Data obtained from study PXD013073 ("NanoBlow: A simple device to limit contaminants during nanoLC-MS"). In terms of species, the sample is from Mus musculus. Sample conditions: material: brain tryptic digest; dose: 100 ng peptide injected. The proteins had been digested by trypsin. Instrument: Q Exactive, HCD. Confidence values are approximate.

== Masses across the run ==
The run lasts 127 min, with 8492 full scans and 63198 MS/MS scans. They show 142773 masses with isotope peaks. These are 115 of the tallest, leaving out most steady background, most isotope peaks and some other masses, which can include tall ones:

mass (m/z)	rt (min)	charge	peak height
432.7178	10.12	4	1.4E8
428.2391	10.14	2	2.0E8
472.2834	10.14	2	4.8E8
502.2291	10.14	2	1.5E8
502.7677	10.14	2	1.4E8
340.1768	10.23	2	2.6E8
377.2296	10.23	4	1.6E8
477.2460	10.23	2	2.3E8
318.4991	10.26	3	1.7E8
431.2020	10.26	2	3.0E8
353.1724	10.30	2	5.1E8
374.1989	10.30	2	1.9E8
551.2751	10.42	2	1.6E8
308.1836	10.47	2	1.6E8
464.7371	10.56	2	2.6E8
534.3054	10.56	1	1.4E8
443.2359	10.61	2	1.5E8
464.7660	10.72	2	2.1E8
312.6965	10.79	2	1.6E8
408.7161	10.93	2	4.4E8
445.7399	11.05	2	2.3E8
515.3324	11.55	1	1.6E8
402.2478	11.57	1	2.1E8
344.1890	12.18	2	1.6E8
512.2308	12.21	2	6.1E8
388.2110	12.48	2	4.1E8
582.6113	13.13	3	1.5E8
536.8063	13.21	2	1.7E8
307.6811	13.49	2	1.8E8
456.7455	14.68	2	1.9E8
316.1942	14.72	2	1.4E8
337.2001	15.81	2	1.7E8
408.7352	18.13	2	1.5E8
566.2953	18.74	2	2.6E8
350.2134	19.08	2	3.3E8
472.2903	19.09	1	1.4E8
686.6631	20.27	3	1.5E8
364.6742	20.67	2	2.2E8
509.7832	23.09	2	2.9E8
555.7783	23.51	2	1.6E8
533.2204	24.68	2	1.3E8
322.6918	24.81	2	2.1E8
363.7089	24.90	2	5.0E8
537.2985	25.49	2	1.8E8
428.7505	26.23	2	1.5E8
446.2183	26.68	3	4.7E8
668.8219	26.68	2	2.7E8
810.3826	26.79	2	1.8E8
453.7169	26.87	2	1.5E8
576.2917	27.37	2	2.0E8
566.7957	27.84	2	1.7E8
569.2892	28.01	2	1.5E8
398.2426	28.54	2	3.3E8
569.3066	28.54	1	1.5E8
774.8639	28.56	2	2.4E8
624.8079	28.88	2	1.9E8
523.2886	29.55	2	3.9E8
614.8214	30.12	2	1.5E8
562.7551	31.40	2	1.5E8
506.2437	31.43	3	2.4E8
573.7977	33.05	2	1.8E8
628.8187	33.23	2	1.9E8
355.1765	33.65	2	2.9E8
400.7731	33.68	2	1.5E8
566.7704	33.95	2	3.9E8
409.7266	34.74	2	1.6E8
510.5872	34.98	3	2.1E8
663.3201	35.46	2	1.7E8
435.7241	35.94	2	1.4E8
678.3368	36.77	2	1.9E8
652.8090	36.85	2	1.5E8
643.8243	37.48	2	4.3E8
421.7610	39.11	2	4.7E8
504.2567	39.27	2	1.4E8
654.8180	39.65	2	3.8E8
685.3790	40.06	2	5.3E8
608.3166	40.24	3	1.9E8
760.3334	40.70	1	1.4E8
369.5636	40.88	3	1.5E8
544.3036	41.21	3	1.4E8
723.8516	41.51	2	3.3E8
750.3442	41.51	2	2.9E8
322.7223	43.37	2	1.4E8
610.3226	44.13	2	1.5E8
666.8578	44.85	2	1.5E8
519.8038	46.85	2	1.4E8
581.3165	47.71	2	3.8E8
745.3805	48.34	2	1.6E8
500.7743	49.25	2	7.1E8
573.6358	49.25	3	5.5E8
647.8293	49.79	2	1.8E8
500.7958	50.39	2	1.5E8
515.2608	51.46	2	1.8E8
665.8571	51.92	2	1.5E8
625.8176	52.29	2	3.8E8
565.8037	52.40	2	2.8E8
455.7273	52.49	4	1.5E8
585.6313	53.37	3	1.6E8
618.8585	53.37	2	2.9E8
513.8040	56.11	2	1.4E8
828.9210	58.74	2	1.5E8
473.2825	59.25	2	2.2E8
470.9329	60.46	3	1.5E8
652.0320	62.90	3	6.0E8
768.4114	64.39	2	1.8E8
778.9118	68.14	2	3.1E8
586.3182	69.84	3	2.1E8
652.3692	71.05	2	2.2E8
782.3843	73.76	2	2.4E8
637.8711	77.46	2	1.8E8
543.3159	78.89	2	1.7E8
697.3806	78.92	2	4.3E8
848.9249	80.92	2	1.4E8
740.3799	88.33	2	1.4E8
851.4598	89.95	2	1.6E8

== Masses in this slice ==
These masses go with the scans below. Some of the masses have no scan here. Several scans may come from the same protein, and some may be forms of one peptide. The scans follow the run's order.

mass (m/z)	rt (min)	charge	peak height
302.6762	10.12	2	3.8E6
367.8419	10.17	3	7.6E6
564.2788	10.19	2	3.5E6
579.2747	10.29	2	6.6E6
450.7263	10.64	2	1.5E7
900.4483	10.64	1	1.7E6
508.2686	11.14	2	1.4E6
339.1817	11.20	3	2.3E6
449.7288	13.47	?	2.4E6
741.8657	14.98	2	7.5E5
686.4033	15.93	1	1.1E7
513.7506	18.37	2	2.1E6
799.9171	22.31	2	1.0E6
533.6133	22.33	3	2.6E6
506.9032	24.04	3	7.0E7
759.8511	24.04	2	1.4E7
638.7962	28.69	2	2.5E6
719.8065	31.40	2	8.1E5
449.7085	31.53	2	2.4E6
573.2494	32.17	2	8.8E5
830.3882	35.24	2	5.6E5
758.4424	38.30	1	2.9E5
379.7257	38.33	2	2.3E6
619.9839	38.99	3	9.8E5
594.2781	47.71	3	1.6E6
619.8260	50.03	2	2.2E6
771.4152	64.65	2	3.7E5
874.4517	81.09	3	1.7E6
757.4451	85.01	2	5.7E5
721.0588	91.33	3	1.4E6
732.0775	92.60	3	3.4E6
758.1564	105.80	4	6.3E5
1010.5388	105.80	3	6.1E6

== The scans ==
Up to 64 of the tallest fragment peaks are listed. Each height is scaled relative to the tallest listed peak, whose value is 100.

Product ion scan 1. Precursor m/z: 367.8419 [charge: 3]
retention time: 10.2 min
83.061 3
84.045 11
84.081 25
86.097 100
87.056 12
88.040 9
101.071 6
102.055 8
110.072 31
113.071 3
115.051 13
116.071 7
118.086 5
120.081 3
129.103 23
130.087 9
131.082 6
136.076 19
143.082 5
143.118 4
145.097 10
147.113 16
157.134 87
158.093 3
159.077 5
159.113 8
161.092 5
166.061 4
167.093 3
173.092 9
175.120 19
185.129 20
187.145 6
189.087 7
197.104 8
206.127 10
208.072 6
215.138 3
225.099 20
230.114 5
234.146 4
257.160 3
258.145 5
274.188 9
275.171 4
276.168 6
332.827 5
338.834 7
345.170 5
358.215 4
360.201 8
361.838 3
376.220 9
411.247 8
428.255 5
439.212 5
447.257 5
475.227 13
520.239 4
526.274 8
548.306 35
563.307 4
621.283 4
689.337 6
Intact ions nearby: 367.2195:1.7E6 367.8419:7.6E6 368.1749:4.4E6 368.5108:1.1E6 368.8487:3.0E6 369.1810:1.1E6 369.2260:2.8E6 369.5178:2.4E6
Ions assigned: 88.040 = immonium D | 110.072 = immonium H | 136.076 = immonium Y | 158.093 = y1-17 | 175.120 = y1 | 197.104 = a2 | 206.127 = y3^2 | 225.099 = b2 | 257.160 = y2-17 | 274.188 = y2 | 345.170 = y5^2 | 361.838 = p-18^3 | 411.247 = y3 | 439.212 = y7^2 | 526.274 = y4 | 689.337 = y5
Candidates, best first:
1. SHSTYDHVR (prob. 0.99)

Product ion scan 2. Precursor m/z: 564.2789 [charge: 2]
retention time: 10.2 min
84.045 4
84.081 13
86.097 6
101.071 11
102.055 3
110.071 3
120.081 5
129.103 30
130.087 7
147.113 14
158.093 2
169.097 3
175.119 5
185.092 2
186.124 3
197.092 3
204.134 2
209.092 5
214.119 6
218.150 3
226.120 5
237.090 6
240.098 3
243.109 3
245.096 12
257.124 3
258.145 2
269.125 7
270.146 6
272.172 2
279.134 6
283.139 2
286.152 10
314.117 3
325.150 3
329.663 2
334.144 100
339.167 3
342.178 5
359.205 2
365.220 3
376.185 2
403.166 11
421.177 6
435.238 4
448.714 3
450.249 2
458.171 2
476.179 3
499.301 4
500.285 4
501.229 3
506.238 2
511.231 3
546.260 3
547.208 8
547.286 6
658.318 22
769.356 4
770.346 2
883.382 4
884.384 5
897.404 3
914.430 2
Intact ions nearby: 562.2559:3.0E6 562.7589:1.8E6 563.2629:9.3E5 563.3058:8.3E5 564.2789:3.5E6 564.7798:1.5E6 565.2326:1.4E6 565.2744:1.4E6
Ions assigned: 84.045 = immonium Q-17 | 84.081 = immonium K-17 | 101.071 = immonium Q | 129.103 = y1-18 | 130.087 = y1-17 | 147.113 = y1 | 186.124 = a2 | 197.092 = b2-17 | 214.119 = b2 | 325.150 = b3-17 | 329.663 = y6^2 | 342.178 = b3 | 376.185 = y3 | 448.714 = y8-18^2 | 658.318 = y6 | 769.356 = y7-17 | 897.404 = y8-17 | 914.430 = y8
Candidates, best first:
1. VNQQPNANDK (prob. 0.99)

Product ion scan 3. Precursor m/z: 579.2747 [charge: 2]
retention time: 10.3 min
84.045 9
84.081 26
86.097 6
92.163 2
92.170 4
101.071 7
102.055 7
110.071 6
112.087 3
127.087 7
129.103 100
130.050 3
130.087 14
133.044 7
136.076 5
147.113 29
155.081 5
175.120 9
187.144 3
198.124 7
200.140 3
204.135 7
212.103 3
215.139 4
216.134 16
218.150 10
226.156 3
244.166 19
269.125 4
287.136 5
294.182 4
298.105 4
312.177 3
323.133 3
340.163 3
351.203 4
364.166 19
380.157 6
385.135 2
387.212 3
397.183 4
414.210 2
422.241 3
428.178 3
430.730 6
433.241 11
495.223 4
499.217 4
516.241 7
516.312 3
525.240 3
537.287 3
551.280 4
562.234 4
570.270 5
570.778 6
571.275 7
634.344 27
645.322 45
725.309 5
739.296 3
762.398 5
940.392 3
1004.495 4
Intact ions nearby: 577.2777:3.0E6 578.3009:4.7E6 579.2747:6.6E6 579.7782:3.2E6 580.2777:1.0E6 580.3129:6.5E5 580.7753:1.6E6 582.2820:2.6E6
Ions assigned: 84.045 = a1 | 84.081 = immonium K-17 | 101.071 = immonium Q | 102.055 = immonium E | 129.103 = y1-18 | 130.087 = y1-17 | 147.113 = y1 | 200.140 = y2-18 | 218.150 = y2 | 287.136 = internal SQA | 298.105 = b3 | 385.135 = b4 | 387.212 = y7^2 | 428.178 = internal PDSQ | 430.730 = y8^2 | 433.241 = y4 | 495.223 = b5-18 | 499.217 = internal PDSQA | 570.270 = p-18^2 | 645.322 = y6 | 725.309 = b7
Candidates, best first:
1. [-17.0265]-QGESKPDSQAK (prob. 0.99)
Another precursor seems to contribute: GPGGQQPPQHR/2 at m/z 579.79, with 155.081 = b2 | 175.120 = y1 | 212.103 = b3 | 269.125 = b4 | 312.177 = y2 | 397.183 = b5 | 525.240 = b6 | 537.287 = y4 | 634.344 = y5 | 762.398 = y6

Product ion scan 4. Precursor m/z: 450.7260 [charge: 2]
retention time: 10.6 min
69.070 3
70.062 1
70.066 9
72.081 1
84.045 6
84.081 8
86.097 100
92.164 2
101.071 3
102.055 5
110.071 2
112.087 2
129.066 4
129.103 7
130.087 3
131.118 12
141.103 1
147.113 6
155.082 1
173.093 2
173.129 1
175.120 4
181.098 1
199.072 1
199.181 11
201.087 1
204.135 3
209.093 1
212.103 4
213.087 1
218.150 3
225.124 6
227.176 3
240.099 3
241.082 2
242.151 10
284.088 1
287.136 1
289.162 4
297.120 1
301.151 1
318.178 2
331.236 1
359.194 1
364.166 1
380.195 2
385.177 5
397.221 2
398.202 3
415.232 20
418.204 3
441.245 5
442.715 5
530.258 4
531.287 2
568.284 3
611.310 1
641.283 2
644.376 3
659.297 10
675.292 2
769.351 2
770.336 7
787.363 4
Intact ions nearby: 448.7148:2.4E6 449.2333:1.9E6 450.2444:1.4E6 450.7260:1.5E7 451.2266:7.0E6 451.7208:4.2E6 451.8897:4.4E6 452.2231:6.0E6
Ions assigned: 70.066 = immonium P | 84.045 = immonium E-18 | 84.081 = immonium K-17 | 86.097 = immonium L/I | 101.071 = immonium Q | 102.055 = immonium E | 129.103 = y1-18 | 130.087 = y1-17 | 147.113 = y1 | 204.135 = y2 | 212.103 = internal PN | 213.087 = internal DP | 225.124 = b2-17 | 242.151 = b2 | 301.151 = y3-17 | 318.178 = y3 | 385.177 = y7-18^2 | 397.221 = y4-18 | 398.202 = y4-17 | 415.232 = y4 | 530.258 = y5 | 659.297 = y6 | 769.351 = y7-18 | 770.336 = y7-17 | 787.363 = y7
Candidates, best first:
1. IQEDPNGK (prob. 0.99)

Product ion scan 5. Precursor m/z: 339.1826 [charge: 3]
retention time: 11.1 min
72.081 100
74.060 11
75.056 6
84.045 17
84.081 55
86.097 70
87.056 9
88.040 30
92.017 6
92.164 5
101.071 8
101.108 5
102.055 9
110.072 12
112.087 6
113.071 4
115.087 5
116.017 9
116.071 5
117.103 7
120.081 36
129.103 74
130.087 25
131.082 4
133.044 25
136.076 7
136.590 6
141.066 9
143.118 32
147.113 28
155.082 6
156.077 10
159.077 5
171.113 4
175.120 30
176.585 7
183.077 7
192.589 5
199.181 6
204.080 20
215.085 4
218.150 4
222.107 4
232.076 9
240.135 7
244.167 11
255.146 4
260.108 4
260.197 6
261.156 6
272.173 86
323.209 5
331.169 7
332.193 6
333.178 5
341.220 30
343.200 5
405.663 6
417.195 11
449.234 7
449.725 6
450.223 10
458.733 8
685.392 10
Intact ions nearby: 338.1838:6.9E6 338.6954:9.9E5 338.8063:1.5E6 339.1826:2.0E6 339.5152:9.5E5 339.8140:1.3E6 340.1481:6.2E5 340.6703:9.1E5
Ions assigned: 72.081 = immonium V | 74.060 = y1^2 | 84.045 = immonium E-18 | 84.081 = immonium K-17 | 101.108 = immonium K | 102.055 = immonium E | 129.103 = y1-18 | 130.087 = y1-17 | 133.044 = immonium C(cam) | 147.113 = y1 | 171.113 = y3^2 | 244.167 = y2 | 260.108 = b2 | 323.209 = y3-18 | 333.178 = p-18^3 | 341.220 = y3 | 343.200 = y6^2 | 449.725 = y8-18^2 | 450.223 = y8-17^2 | 458.733 = y8^2 | 685.392 = y6
Candidates, best first:
1. VC[+57.0215]ASEKPPK (prob. 0.99)

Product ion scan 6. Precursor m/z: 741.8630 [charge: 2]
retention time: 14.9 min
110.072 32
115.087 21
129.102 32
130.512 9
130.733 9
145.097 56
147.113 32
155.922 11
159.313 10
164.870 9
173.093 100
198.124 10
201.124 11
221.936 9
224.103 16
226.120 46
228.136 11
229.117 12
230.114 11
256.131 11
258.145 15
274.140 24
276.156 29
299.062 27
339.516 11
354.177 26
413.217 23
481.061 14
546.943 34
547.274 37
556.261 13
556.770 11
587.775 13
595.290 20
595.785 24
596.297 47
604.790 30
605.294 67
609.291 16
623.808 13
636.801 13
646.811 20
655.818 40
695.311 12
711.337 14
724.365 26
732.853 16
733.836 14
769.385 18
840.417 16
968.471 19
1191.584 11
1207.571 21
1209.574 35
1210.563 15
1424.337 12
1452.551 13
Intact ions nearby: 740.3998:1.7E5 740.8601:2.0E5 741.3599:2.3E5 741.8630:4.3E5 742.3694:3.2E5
Ions assigned: 110.072 = immonium H | 129.102 = y1-18 | 145.097 = a2 | 147.113 = y1 | 173.093 = b2 | 201.124 = internal EV-28 | 229.117 = internal EV | 256.131 = b3-18 | 258.145 = y2-18 | 274.140 = b3 | 276.156 = y2 | 413.217 = y3 | 595.290 = b11-18^2 | 595.785 = b11-17^2 | 596.297 = y10-18^2 | 605.294 = y10^2 | 646.811 = y11-18^2 | 655.818 = y11^2 | 732.853 = p-18^2 | 769.385 = y6 | 840.417 = y7 | 968.471 = y8 | 1191.584 = y10-18 | 1207.571 = b11 | 1209.574 = y10
Candidates, best first:
1. TATP[+15.9949]QQAQEVHEK (prob. 0.65)

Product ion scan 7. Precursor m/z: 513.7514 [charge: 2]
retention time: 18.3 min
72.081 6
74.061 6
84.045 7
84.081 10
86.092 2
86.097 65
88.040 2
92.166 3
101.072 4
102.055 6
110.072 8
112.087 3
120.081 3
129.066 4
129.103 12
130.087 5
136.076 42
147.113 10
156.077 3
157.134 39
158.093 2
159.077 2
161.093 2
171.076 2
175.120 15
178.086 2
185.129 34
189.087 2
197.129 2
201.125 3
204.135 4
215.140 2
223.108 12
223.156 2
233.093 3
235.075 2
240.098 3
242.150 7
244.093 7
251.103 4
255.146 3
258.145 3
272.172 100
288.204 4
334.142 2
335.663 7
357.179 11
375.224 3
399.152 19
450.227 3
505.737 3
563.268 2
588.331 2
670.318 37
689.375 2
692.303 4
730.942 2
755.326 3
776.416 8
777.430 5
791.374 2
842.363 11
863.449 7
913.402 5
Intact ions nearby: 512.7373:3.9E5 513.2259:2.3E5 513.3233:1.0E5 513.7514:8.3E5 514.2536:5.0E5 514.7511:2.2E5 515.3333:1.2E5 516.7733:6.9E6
Ions assigned: 84.045 = immonium E-18 | 86.097 = immonium L/I | 88.040 = immonium D | 101.072 = internal AG-28 | 102.055 = immonium E | 112.087 = immonium R-17 | 129.066 = internal AG | 157.134 = a2 | 158.093 = y1-17 | 175.120 = y1 | 185.129 = b2 | 242.150 = b3 | 244.093 = internal AGD | 255.146 = y2-17 | 272.172 = y2 | 335.663 = y6^2 | 357.179 = b4 | 399.152 = internal DPGE | 670.318 = y6 | 755.326 = b8 | 842.363 = y8 | 913.402 = y9
Candidates, best first:
1. LAGDPGEDPR (prob. 0.99)

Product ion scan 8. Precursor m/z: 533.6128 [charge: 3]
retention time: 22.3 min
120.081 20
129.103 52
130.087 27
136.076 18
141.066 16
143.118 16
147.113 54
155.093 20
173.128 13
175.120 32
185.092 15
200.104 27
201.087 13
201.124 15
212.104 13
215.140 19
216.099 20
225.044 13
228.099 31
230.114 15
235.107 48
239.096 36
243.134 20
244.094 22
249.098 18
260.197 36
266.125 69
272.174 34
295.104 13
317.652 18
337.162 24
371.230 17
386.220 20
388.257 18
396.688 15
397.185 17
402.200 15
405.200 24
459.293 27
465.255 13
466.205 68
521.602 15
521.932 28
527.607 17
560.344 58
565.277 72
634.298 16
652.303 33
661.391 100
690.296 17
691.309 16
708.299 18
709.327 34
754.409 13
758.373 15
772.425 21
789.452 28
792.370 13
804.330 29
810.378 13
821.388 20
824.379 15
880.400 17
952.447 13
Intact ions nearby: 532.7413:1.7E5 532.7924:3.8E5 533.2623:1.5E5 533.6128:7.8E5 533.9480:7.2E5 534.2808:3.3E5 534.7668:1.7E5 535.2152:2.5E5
Ions assigned: 129.103 = y1-18 | 130.087 = y1-17 | 147.113 = y1 | 200.104 = internal QA | 201.087 = internal AE | 212.104 = internal TQ-18 | 230.114 = internal TQ | 249.098 = b2-17 | 260.197 = y2 | 266.125 = b2 | 317.652 = b6-18^2 | 337.162 = b3 | 371.230 = y3-17 | 386.220 = y7-18^2 | 388.257 = y3 | 396.688 = b8-18^2 | 397.185 = b8-17^2 | 402.200 = internal QTTA | 459.293 = y4 | 465.255 = y9-18^2 | 466.205 = b4 | 527.607 = p-18^3 | 560.344 = y5 | 565.277 = b5 | 634.298 = b6-18 | 652.303 = b6 | 661.391 = y6 | 691.309 = b7-18 | 709.327 = b7 | 772.425 = y7-17 | 789.452 = y7 | 792.370 = b8-18 | 810.378 = b8
Candidates, best first:
1. HQAEVSGTQTTAQLK (prob. 0.99)

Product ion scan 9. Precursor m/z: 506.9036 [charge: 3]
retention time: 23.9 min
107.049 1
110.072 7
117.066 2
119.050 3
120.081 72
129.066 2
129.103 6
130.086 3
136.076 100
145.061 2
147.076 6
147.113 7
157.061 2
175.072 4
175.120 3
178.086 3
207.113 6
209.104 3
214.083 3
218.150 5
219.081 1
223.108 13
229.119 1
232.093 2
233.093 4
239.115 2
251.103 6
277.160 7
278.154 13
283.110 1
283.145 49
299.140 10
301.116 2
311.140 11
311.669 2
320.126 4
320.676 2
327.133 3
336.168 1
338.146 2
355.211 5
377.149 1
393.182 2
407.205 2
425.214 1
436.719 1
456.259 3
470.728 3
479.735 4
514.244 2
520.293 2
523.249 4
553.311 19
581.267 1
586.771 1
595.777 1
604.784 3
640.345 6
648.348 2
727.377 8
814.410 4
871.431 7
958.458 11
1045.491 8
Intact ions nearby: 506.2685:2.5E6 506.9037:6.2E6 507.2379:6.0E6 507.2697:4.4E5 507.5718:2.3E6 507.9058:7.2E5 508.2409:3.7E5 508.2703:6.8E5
Ions assigned: 110.072 = immonium H | 117.066 = internal SG-28 | 120.081 = immonium F | 129.103 = y1-18 | 130.086 = y1-17 | 136.076 = immonium Y | 145.061 = internal SG | 147.076 = internal SS-28 | 147.113 = y1 | 157.061 = internal SS-18 | 175.072 = internal SS | 209.104 = internal HA | 214.083 = internal SSG-18 | 218.150 = y2 | 223.108 = internal YS-28 | 232.093 = internal SSG | 233.093 = internal YS-18 | 239.115 = internal TH | 251.103 = internal YS | 277.160 = y5^2 | 283.145 = a2 | 299.140 = internal YY-28 | 311.140 = b2 | 311.669 = y6-18^2 | 320.676 = y6^2 | 327.133 = internal YY | 336.168 = internal PTH | 355.211 = y3 | 407.205 = internal PTHA | 456.259 = y4 | 470.728 = y10-18^2 | 479.735 = y10^2 | 514.244 = y11-18^2 | 523.249 = y11^2 | 553.311 = y5 | 595.777 = y12-18^2 | 604.784 = y12^2 | 640.345 = y6 | 727.377 = y7 | 814.410 = y8 | 871.431 = y9 | 958.458 = y10 | 1045.491 = y11
Candidates, best first:
1. FYYSSGSSSPTHAK (prob. 0.99)

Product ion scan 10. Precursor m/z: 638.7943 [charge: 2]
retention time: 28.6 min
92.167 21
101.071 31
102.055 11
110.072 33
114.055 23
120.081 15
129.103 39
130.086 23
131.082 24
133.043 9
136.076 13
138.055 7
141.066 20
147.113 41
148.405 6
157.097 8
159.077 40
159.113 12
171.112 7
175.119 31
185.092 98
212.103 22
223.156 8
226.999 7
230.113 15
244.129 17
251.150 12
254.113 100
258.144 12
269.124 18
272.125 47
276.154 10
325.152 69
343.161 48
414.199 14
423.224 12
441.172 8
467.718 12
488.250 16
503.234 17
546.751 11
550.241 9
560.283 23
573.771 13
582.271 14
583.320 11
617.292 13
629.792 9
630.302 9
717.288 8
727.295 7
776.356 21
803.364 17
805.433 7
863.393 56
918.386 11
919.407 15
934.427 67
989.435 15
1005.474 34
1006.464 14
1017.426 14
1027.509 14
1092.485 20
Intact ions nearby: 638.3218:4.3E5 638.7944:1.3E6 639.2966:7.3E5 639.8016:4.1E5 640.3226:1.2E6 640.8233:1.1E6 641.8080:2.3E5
Ions assigned: 102.055 = immonium E | 110.072 = immonium H | 114.055 = b1 | 120.081 = immonium F | 129.103 = y1-18 | 130.086 = y1-17 | 131.082 = internal AS-28 | 141.066 = internal AS-18 | 147.113 = y1 | 157.097 = a2 | 159.077 = internal AS | 185.092 = b2 | 212.103 = internal ASA-18 | 230.113 = internal ASA | 244.129 = a3 | 254.113 = b3-18 | 258.144 = y2-18 | 272.125 = b3 | 276.154 = y2 | 325.152 = b4-18 | 343.161 = b4 | 414.199 = b5 | 423.224 = y3 | 441.172 = internal SSEH | 467.718 = y8^2 | 503.234 = y9^2 | 546.751 = y10^2 | 560.283 = y4 | 582.271 = y11^2 | 629.792 = p-18^2 | 776.356 = y6 | 863.393 = y7 | 934.427 = y8 | 1005.474 = y9 | 1092.485 = y10
Candidates, best first:
1. [+42.0106]-AASAASSEHFEK (prob. 0.99)

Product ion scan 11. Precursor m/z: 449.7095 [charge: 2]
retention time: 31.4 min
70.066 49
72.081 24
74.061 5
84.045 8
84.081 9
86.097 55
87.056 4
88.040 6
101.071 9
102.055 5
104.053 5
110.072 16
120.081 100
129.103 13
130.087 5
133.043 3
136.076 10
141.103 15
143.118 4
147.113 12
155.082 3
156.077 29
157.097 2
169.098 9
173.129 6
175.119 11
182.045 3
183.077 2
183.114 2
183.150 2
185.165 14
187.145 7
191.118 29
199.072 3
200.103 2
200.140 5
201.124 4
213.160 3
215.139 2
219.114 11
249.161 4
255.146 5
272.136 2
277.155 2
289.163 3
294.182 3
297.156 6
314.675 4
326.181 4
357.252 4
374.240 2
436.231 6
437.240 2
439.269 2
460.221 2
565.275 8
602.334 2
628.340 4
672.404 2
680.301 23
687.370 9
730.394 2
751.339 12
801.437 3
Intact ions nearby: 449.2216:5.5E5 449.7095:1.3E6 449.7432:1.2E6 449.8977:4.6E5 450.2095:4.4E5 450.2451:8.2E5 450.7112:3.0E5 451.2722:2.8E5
Ions assigned: 84.045 = immonium E-18 | 87.056 = immonium N | 88.040 = immonium D | 102.055 = immonium E | 120.081 = immonium F | 175.119 = y1 | 191.118 = a2 | 219.114 = b2 | 272.136 = y2-17 | 289.163 = y2 | 436.231 = y3 | 565.275 = y4 | 680.301 = y5 | 751.339 = y6
Candidates, best first:
1. FADEFNR (prob. 0.99)

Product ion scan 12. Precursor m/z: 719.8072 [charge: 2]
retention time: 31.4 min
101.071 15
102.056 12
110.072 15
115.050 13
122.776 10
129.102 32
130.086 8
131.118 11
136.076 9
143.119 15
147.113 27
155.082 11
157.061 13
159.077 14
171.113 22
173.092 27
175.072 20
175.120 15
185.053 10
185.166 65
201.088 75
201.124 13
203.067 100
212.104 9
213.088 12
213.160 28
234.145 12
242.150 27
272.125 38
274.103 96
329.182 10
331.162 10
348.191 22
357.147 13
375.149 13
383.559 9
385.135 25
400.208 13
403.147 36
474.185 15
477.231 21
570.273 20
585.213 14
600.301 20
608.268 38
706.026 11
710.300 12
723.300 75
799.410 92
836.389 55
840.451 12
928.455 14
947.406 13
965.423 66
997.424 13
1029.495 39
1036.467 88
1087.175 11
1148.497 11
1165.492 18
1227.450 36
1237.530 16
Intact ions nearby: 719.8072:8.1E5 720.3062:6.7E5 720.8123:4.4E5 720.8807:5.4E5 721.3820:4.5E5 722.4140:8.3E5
Ions assigned: 102.056 = immonium E | 129.102 = y1-18 | 130.086 = y1-17 | 147.113 = y1 | 173.092 = internal AE-28 | 175.072 = a2 | 185.053 = b2-18 | 201.088 = internal AE | 203.067 = b2 | 234.145 = y2 | 272.125 = internal AEA | 274.103 = b3 | 331.162 = y3-17 | 348.191 = y3 | 375.149 = a4 | 385.135 = b4-18 | 403.147 = b4 | 474.185 = b5 | 477.231 = y4 | 585.213 = b6-18 | 608.268 = y5 | 723.300 = y6 | 836.389 = y7 | 947.406 = y8-18 | 965.423 = y8 | 1036.467 = y9 | 1165.492 = y10
Candidates, best first:
1. SDAEAEIDMENSK (prob. 0.99)

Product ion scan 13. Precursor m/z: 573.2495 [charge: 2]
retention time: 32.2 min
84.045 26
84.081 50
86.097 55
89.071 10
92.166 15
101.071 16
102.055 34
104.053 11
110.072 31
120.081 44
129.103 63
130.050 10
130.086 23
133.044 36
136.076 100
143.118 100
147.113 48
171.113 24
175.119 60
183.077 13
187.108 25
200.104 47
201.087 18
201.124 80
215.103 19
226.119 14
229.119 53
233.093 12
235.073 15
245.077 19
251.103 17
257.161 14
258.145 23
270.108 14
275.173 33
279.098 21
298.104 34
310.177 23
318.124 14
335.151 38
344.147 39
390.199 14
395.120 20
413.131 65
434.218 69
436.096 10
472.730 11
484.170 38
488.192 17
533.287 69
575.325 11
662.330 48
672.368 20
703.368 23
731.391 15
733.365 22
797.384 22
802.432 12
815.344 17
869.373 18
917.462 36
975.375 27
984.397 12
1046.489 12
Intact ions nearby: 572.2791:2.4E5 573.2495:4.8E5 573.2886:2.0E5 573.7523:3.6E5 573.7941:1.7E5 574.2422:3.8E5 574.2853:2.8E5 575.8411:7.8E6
Ions assigned: 84.045 = a1 | 101.071 = immonium Q | 102.055 = immonium E | 133.044 = immonium C(cam) | 175.119 = y1 | 270.108 = a3 | 298.104 = b3 | 318.124 = y2-17 | 335.151 = y2 | 395.120 = b4-18 | 413.131 = b4 | 434.218 = y3 | 484.170 = b5 | 533.287 = y4 | 662.330 = y5 | 733.365 = y6
Candidates, best first:
1. [-17.0265]-QGEDAEVVC[+57.0215]R (prob. 0.99)
Another precursor seems to contribute: VEDVEALDQK/2 at m/z 573.29, with 147.113 = y1 | 229.119 = b2 | 275.173 = y2 | 344.147 = b3 | 390.199 = y3 | 703.368 = y6 | 802.432 = y7 | 917.462 = y8

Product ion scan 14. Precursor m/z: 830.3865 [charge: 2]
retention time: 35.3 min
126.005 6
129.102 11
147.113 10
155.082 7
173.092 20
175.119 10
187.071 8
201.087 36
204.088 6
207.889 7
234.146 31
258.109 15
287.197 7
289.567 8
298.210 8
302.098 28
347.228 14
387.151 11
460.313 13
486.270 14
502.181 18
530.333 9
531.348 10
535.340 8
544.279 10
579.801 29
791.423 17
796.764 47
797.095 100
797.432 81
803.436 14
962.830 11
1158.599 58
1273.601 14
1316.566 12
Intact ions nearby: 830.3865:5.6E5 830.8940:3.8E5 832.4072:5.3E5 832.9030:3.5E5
Ions assigned: 129.102 = y1-18 | 147.113 = y1 | 173.092 = a2 | 201.087 = b2 | 234.146 = y2 | 258.109 = b3 | 302.098 = internal GED | 347.228 = y3 | 387.151 = b4 | 460.313 = y4 | 502.181 = b5 | 531.348 = y5 | 579.801 = y11^2 | 1158.599 = y11
Candidates, best first:
1. AEGEDPGC[+57.0215]ANQALISK (prob. 0.99)

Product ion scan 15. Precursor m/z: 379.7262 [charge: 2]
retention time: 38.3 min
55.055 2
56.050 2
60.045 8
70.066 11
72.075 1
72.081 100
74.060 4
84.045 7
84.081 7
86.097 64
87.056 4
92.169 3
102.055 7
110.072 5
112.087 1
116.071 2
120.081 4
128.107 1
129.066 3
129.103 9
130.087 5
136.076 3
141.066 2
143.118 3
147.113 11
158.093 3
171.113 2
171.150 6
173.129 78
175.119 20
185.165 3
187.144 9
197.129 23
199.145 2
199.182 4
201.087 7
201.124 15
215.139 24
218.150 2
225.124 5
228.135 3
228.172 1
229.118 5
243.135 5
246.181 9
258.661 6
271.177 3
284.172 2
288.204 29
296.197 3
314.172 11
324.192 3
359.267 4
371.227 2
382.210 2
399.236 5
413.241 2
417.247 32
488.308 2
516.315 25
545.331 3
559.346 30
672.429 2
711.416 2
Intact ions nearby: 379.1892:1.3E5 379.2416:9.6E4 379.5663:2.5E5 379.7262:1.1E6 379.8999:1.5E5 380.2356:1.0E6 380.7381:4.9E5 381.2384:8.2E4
Ions assigned: 72.081 = immonium V | 84.045 = immonium E-18 | 84.081 = immonium K-17 | 86.097 = immonium L/I | 102.055 = a1 | 129.103 = y1-18 | 130.087 = y1-17 | 143.118 = internal VA-28 | 147.113 = y1 | 171.113 = internal VA | 201.124 = y2-17 | 215.139 = a2 | 218.150 = y2 | 225.124 = b2-18 | 243.135 = b2 | 258.661 = y5^2 | 324.192 = b3-18 | 399.236 = y4-18 | 413.241 = b4 | 417.247 = y4 | 516.315 = y5
Candidates, best first:
1. ELVAQAK (prob. 0.98)

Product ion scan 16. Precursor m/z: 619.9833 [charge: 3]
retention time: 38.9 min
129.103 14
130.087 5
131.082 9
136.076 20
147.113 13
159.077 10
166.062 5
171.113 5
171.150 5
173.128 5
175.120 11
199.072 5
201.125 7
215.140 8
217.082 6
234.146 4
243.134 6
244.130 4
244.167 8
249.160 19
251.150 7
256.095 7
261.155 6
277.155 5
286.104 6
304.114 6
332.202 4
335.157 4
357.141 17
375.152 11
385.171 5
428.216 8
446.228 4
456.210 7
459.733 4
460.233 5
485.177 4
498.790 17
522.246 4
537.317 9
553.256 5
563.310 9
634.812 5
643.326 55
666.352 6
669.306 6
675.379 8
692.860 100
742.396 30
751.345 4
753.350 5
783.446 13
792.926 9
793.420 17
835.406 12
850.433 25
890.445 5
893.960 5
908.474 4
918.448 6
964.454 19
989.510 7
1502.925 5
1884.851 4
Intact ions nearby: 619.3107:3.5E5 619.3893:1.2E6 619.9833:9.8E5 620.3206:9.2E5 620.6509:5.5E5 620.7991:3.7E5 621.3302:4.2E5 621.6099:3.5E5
Ions assigned: 131.082 = a2 | 159.077 = b2 | 173.128 = internal TV-28 | 175.120 = y1 | 199.072 = internal DT-18 | 201.125 = internal TV | 217.082 = internal DT | 256.095 = b3-18 | 286.104 = internal SDT-18 | 304.114 = internal SDT | 357.141 = b4-18 | 375.152 = b4 | 456.210 = b5-18 | 498.790 = y9^2 | 563.310 = y10^2 | 634.812 = y11-17^2 | 643.326 = y11^2 | 692.860 = y12^2 | 742.396 = y13^2 | 783.446 = y7 | 792.926 = y14^2 | 850.433 = y15^2 | 893.960 = y16^2
Candidates, best first:
1. ASDTVVC[+57.0215]EGRPQVLNGR (prob. 0.99)

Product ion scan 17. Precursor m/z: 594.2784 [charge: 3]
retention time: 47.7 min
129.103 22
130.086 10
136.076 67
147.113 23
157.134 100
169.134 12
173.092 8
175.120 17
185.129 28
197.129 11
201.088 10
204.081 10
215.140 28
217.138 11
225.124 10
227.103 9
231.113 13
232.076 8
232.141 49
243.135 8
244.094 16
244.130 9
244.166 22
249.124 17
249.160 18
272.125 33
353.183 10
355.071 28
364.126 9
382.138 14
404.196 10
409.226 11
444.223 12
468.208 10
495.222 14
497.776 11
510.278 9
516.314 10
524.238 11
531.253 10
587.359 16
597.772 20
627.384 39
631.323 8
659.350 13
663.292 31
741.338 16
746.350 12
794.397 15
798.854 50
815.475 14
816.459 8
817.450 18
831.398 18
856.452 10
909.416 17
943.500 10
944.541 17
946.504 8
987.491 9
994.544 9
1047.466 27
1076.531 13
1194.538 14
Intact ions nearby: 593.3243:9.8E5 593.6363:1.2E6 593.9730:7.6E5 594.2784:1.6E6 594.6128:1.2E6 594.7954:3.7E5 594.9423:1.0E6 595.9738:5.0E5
Ions assigned: 157.134 = a2 | 175.120 = y1 | 185.129 = b2 | 232.141 = y2 | 272.125 = internal DGV | 444.223 = y4 | 524.238 = y10^2 | 531.253 = y5 | 597.772 = y11^2 | 659.350 = y6 | 663.292 = y12^2 | 741.338 = y14^2 | 798.854 = y15^2 | 831.398 = y8 | 1047.466 = y10 | 1194.538 = y11
Candidates, best first:
1. AIDGVMFSEGDKSPDGR (prob. 0.99)

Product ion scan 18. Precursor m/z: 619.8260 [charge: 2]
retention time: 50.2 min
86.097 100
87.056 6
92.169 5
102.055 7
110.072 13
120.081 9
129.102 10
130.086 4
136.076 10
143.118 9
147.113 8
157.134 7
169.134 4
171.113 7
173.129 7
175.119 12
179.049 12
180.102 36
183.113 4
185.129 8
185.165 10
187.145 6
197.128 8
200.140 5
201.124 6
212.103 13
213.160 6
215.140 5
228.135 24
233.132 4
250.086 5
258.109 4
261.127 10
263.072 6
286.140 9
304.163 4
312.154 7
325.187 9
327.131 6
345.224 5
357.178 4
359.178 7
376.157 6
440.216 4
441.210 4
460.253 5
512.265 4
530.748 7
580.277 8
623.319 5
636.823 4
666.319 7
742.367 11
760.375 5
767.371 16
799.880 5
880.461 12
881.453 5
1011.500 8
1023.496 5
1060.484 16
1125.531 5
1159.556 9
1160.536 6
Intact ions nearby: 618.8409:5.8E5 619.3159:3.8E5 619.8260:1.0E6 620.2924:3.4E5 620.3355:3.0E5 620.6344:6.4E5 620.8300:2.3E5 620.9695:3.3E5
Ions assigned: 86.097 = immonium L/I | 87.056 = immonium N | 102.055 = immonium E | 136.076 = immonium Y | 175.119 = y1 | 200.140 = a2 | 228.135 = b2 | 304.163 = y2 | 359.178 = b3 | 666.319 = y6 | 767.371 = y7 | 880.461 = y8 | 1011.500 = y9 | 1125.531 = y10
Candidates, best first:
1. INMLTAGYAER (prob. 0.90)
Another precursor seems to contribute: IM[+15.9949]DPNIVGNEHYDVAR/3 at m/z 620.29, with 261.127 = b2 | 345.224 = y3 | 376.157 = b3 | 460.253 = y4 | 623.319 = y5 | 760.375 = y6 | 1060.484 = y9 | 1159.556 = y10

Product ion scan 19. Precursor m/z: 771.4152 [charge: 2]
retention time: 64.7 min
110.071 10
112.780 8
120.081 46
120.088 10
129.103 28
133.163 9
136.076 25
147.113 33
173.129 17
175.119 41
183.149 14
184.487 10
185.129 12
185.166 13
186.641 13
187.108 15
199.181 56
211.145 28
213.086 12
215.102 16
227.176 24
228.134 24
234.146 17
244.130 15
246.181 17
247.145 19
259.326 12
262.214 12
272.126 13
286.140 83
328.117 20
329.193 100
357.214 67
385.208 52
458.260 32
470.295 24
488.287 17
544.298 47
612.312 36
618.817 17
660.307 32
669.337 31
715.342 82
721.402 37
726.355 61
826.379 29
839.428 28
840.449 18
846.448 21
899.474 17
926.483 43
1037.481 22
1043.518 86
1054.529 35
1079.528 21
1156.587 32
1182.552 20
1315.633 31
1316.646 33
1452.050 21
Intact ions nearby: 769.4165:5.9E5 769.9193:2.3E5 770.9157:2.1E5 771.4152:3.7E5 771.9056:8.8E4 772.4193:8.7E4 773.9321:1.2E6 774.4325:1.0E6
Ions assigned: 120.081 = immonium F | 175.119 = y1 | 199.181 = a2 | 227.176 = b2 | 228.134 = internal LGG | 329.193 = y3 | 488.287 = b5 | 612.312 = y6 | 669.337 = y7 | 726.355 = y8 | 1054.529 = y11 | 1315.633 = y14 | 1316.646 = y14 isotope
Candidates, best first:
1. LLGGFQSLGGPGEPGR (prob. 0.99)

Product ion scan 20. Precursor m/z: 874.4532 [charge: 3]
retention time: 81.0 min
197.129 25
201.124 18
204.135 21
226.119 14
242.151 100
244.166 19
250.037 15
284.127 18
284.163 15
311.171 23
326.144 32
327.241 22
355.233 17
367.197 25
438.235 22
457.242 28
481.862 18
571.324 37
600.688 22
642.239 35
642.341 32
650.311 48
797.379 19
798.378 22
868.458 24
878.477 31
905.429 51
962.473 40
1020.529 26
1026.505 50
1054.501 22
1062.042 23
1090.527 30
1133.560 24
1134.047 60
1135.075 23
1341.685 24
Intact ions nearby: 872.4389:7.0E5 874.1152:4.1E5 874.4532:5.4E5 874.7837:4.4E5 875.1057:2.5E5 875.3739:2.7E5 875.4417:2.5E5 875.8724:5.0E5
Ions assigned: 201.124 = internal LS | 204.135 = y2 | 242.151 = b3 | 284.127 = internal PDA | 327.241 = a4 | 355.233 = b4 | 367.197 = y3 | 438.235 = y4 | 650.311 = y6 | 797.379 = y7 | 962.473 = y19^2 | 1026.505 = y21^2 | 1054.501 = y10 | 1090.527 = y23^2 | 1134.047 = y24^2
Candidates, best first:
1. LGALSGAGALGLASYGAHGAQ[+0.9840]FPDAYGK (prob. 0.80)

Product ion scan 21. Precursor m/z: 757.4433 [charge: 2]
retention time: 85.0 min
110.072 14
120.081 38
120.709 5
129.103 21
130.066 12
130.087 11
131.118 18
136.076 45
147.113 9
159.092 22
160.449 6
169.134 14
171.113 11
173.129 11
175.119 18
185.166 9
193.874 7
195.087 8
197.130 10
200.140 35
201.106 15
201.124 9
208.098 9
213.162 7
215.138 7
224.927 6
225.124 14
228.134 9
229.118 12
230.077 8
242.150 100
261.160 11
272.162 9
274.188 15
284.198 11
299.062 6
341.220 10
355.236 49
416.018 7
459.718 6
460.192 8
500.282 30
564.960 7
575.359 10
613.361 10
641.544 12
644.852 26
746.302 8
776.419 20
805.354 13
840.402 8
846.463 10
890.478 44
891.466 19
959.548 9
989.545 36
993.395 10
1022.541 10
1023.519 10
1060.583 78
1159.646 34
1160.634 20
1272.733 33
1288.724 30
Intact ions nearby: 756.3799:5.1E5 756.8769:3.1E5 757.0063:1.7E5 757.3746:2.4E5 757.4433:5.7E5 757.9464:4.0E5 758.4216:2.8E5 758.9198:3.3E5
Ions assigned: 136.076 = immonium Y | 171.113 = internal VA | 175.119 = y1 | 185.166 = internal LV-28 | 201.124 = internal EV-28 | 213.162 = internal LV | 225.124 = b2-17 | 229.118 = internal EV | 242.150 = b2 | 274.188 = y2 | 284.198 = internal LVA | 341.220 = internal QLV | 355.236 = b3 | 500.282 = y4 | 613.361 = y5 | 776.419 = y6 | 890.478 = y7 | 989.545 = y8 | 1060.583 = y9 | 1159.646 = y10 | 1272.733 = y11
Candidates, best first:
1. IQLVAVNYIPEVR (prob. 0.99)

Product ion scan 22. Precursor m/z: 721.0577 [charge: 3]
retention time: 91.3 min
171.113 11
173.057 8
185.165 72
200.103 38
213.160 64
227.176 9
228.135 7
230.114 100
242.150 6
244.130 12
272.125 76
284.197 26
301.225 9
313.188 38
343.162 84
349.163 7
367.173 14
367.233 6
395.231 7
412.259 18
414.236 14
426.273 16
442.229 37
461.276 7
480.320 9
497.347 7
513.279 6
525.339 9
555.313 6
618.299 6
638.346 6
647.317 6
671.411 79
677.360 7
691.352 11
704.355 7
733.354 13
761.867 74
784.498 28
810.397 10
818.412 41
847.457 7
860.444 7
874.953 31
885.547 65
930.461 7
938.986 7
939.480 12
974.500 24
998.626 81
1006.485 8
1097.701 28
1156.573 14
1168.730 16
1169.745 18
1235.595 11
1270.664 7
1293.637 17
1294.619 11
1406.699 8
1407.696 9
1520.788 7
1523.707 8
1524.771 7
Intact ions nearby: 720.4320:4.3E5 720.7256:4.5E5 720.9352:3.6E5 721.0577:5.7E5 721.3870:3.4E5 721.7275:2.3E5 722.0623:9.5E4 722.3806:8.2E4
Ions assigned: 185.165 = a2 | 213.160 = b2 | 313.188 = internal QAL | 395.231 = b4-17 | 412.259 = b4 | 497.347 = a5 | 525.339 = b5 | 733.354 = y6-18 | 818.412 = y14^2 | 874.953 = y15^2 | 974.500 = y17^2
Candidates, best first:
1. IVQALNANVWSNVVM[+15.9949]KSDR with an M+1 precursor (prob. 0.25)

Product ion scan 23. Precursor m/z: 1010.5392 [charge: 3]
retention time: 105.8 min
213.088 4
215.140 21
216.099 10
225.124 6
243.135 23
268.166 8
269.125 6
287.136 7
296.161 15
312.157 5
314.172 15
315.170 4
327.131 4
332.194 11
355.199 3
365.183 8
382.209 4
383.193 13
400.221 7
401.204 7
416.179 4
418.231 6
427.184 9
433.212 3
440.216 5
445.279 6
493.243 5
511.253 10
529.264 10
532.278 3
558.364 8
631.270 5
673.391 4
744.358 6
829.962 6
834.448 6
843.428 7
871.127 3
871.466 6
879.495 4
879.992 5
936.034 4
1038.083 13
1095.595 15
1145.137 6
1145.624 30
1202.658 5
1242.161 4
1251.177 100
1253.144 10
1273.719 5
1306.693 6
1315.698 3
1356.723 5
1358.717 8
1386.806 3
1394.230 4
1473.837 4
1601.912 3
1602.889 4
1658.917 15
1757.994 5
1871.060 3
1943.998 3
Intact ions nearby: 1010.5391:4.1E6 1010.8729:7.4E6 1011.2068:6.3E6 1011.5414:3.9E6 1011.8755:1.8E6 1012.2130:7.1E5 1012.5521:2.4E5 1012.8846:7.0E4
Ions assigned: 213.088 = internal PD | 215.140 = a2 | 216.099 = internal SQ | 225.124 = b2-18 | 243.135 = b2 | 269.125 = internal ASQ-18 | 287.136 = internal ASQ | 296.161 = b3-18 | 312.157 = internal PDV | 314.172 = b3 | 315.170 = y3-17 | 332.194 = y3 | 355.199 = internal KPE | 383.193 = b4-18 | 400.221 = internal LASQ | 401.204 = b4 | 427.184 = internal PDVD | 433.212 = internal DGFL | 440.216 = internal QPDV | 445.279 = y4 | 511.253 = b5-18 | 529.264 = b5 | 558.364 = y5 | 631.270 = internal PDVDGF | 673.391 = y6 | 829.962 = y16^2 | 879.495 = y17^2 | 879.992 = y17^2 isotope | 936.034 = y18^2 | 1038.083 = y20^2 | 1095.595 = y21^2 | 1145.137 = y22^2 | 1145.624 = y10 | 1242.161 = y24-18^2 | 1251.177 = y24^2 | 1273.719 = y11 | 1306.693 = y25-17^2 | 1358.717 = y26^2 | 1386.806 = y12 | 1394.230 = y27^2 | 1473.837 = y13 | 1658.917 = y16 | 1757.994 = y17 | 1871.060 = y18
Candidates, best first:
1. ELASQPDVDGFLVGGASLKPEFVDIINAK (prob. 0.99)

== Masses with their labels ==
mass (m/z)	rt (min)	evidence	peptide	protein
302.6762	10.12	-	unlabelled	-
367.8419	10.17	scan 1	SHSTYDHVR	Gpr158
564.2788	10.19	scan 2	VNQQPNANDK	Usp14
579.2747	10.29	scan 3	[-17.0265]-QGESKPDSQAK	Tceal5 (or a close relative)
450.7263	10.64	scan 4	IQEDPNGK	Cadm3
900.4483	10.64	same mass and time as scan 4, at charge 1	IQEDPNGK	Cadm3
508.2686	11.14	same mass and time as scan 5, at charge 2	VC[+57.0215]ASEKPPK	Usp5
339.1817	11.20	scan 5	VC[+57.0215]ASEKPPK	Usp5
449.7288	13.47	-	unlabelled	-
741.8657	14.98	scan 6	TATP[+15.9949]QQAQEVHEK (uncertain)	Tpi1, if the peptide is right
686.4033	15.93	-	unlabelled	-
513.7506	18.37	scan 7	LAGDPGEDPR	Pdxp
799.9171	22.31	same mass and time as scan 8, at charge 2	HQAEVSGTQTTAQLK	Nrcam
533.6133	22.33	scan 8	HQAEVSGTQTTAQLK	Nrcam
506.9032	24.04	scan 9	FYYSSGSSSPTHAK	Cldn11
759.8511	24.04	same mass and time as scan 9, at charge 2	FYYSSGSSSPTHAK	Cldn11
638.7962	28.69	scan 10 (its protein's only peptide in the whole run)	[+42.0106]-AASAASSEHFEK	Vti1b (rests on one peptide)
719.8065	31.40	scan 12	SDAEAEIDMENSK	Tln2
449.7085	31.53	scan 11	FADEFNR	Bphl
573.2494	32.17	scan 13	[-17.0265]-QGEDAEVVC[+57.0215]R	Ncam2
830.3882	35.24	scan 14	AEGEDPGC[+57.0215]ANQALISK	Arhgap23
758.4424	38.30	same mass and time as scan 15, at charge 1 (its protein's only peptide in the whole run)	ELVAQAK	Bok (rests on one peptide)
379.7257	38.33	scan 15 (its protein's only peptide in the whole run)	ELVAQAK	Bok (rests on one peptide)
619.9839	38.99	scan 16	ASDTVVC[+57.0215]EGRPQVLNGR	Pitpnm1
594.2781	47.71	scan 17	AIDGVMFSEGDKSPDGR	Ncam2
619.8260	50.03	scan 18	INMLTAGYAER	Cnksr2
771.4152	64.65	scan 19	LLGGFQSLGGPGEPGR	Ankrd34a
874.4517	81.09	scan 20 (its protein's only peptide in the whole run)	LGALSGAGALGLASYGAHGAQ[+0.9840]FPDAYGK (uncertain)	Tmem256, if the peptide is right (rests on one peptide)
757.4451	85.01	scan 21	IQLVAVNYIPEVR	Dctn4
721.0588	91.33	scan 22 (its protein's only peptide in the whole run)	IVQALNANVWSNVVM[+15.9949]KSDR with an M+1 precursor (only a guess)	Aagab, if the peptide is right (rests on one peptide)
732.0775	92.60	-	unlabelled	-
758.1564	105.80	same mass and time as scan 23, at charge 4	ELASQPDVDGFLVGGASLKPEFVDIINAK	Tpi1
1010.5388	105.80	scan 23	ELASQPDVDGFLVGGASLKPEFVDIINAK	Tpi1

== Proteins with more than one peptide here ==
- Scans 13 and 17: 2 peptides of Neural cell adhesion molecule 2 (Ncam2, O35136). These scans cover residues 128-137 and 337-353 of its 837 residues.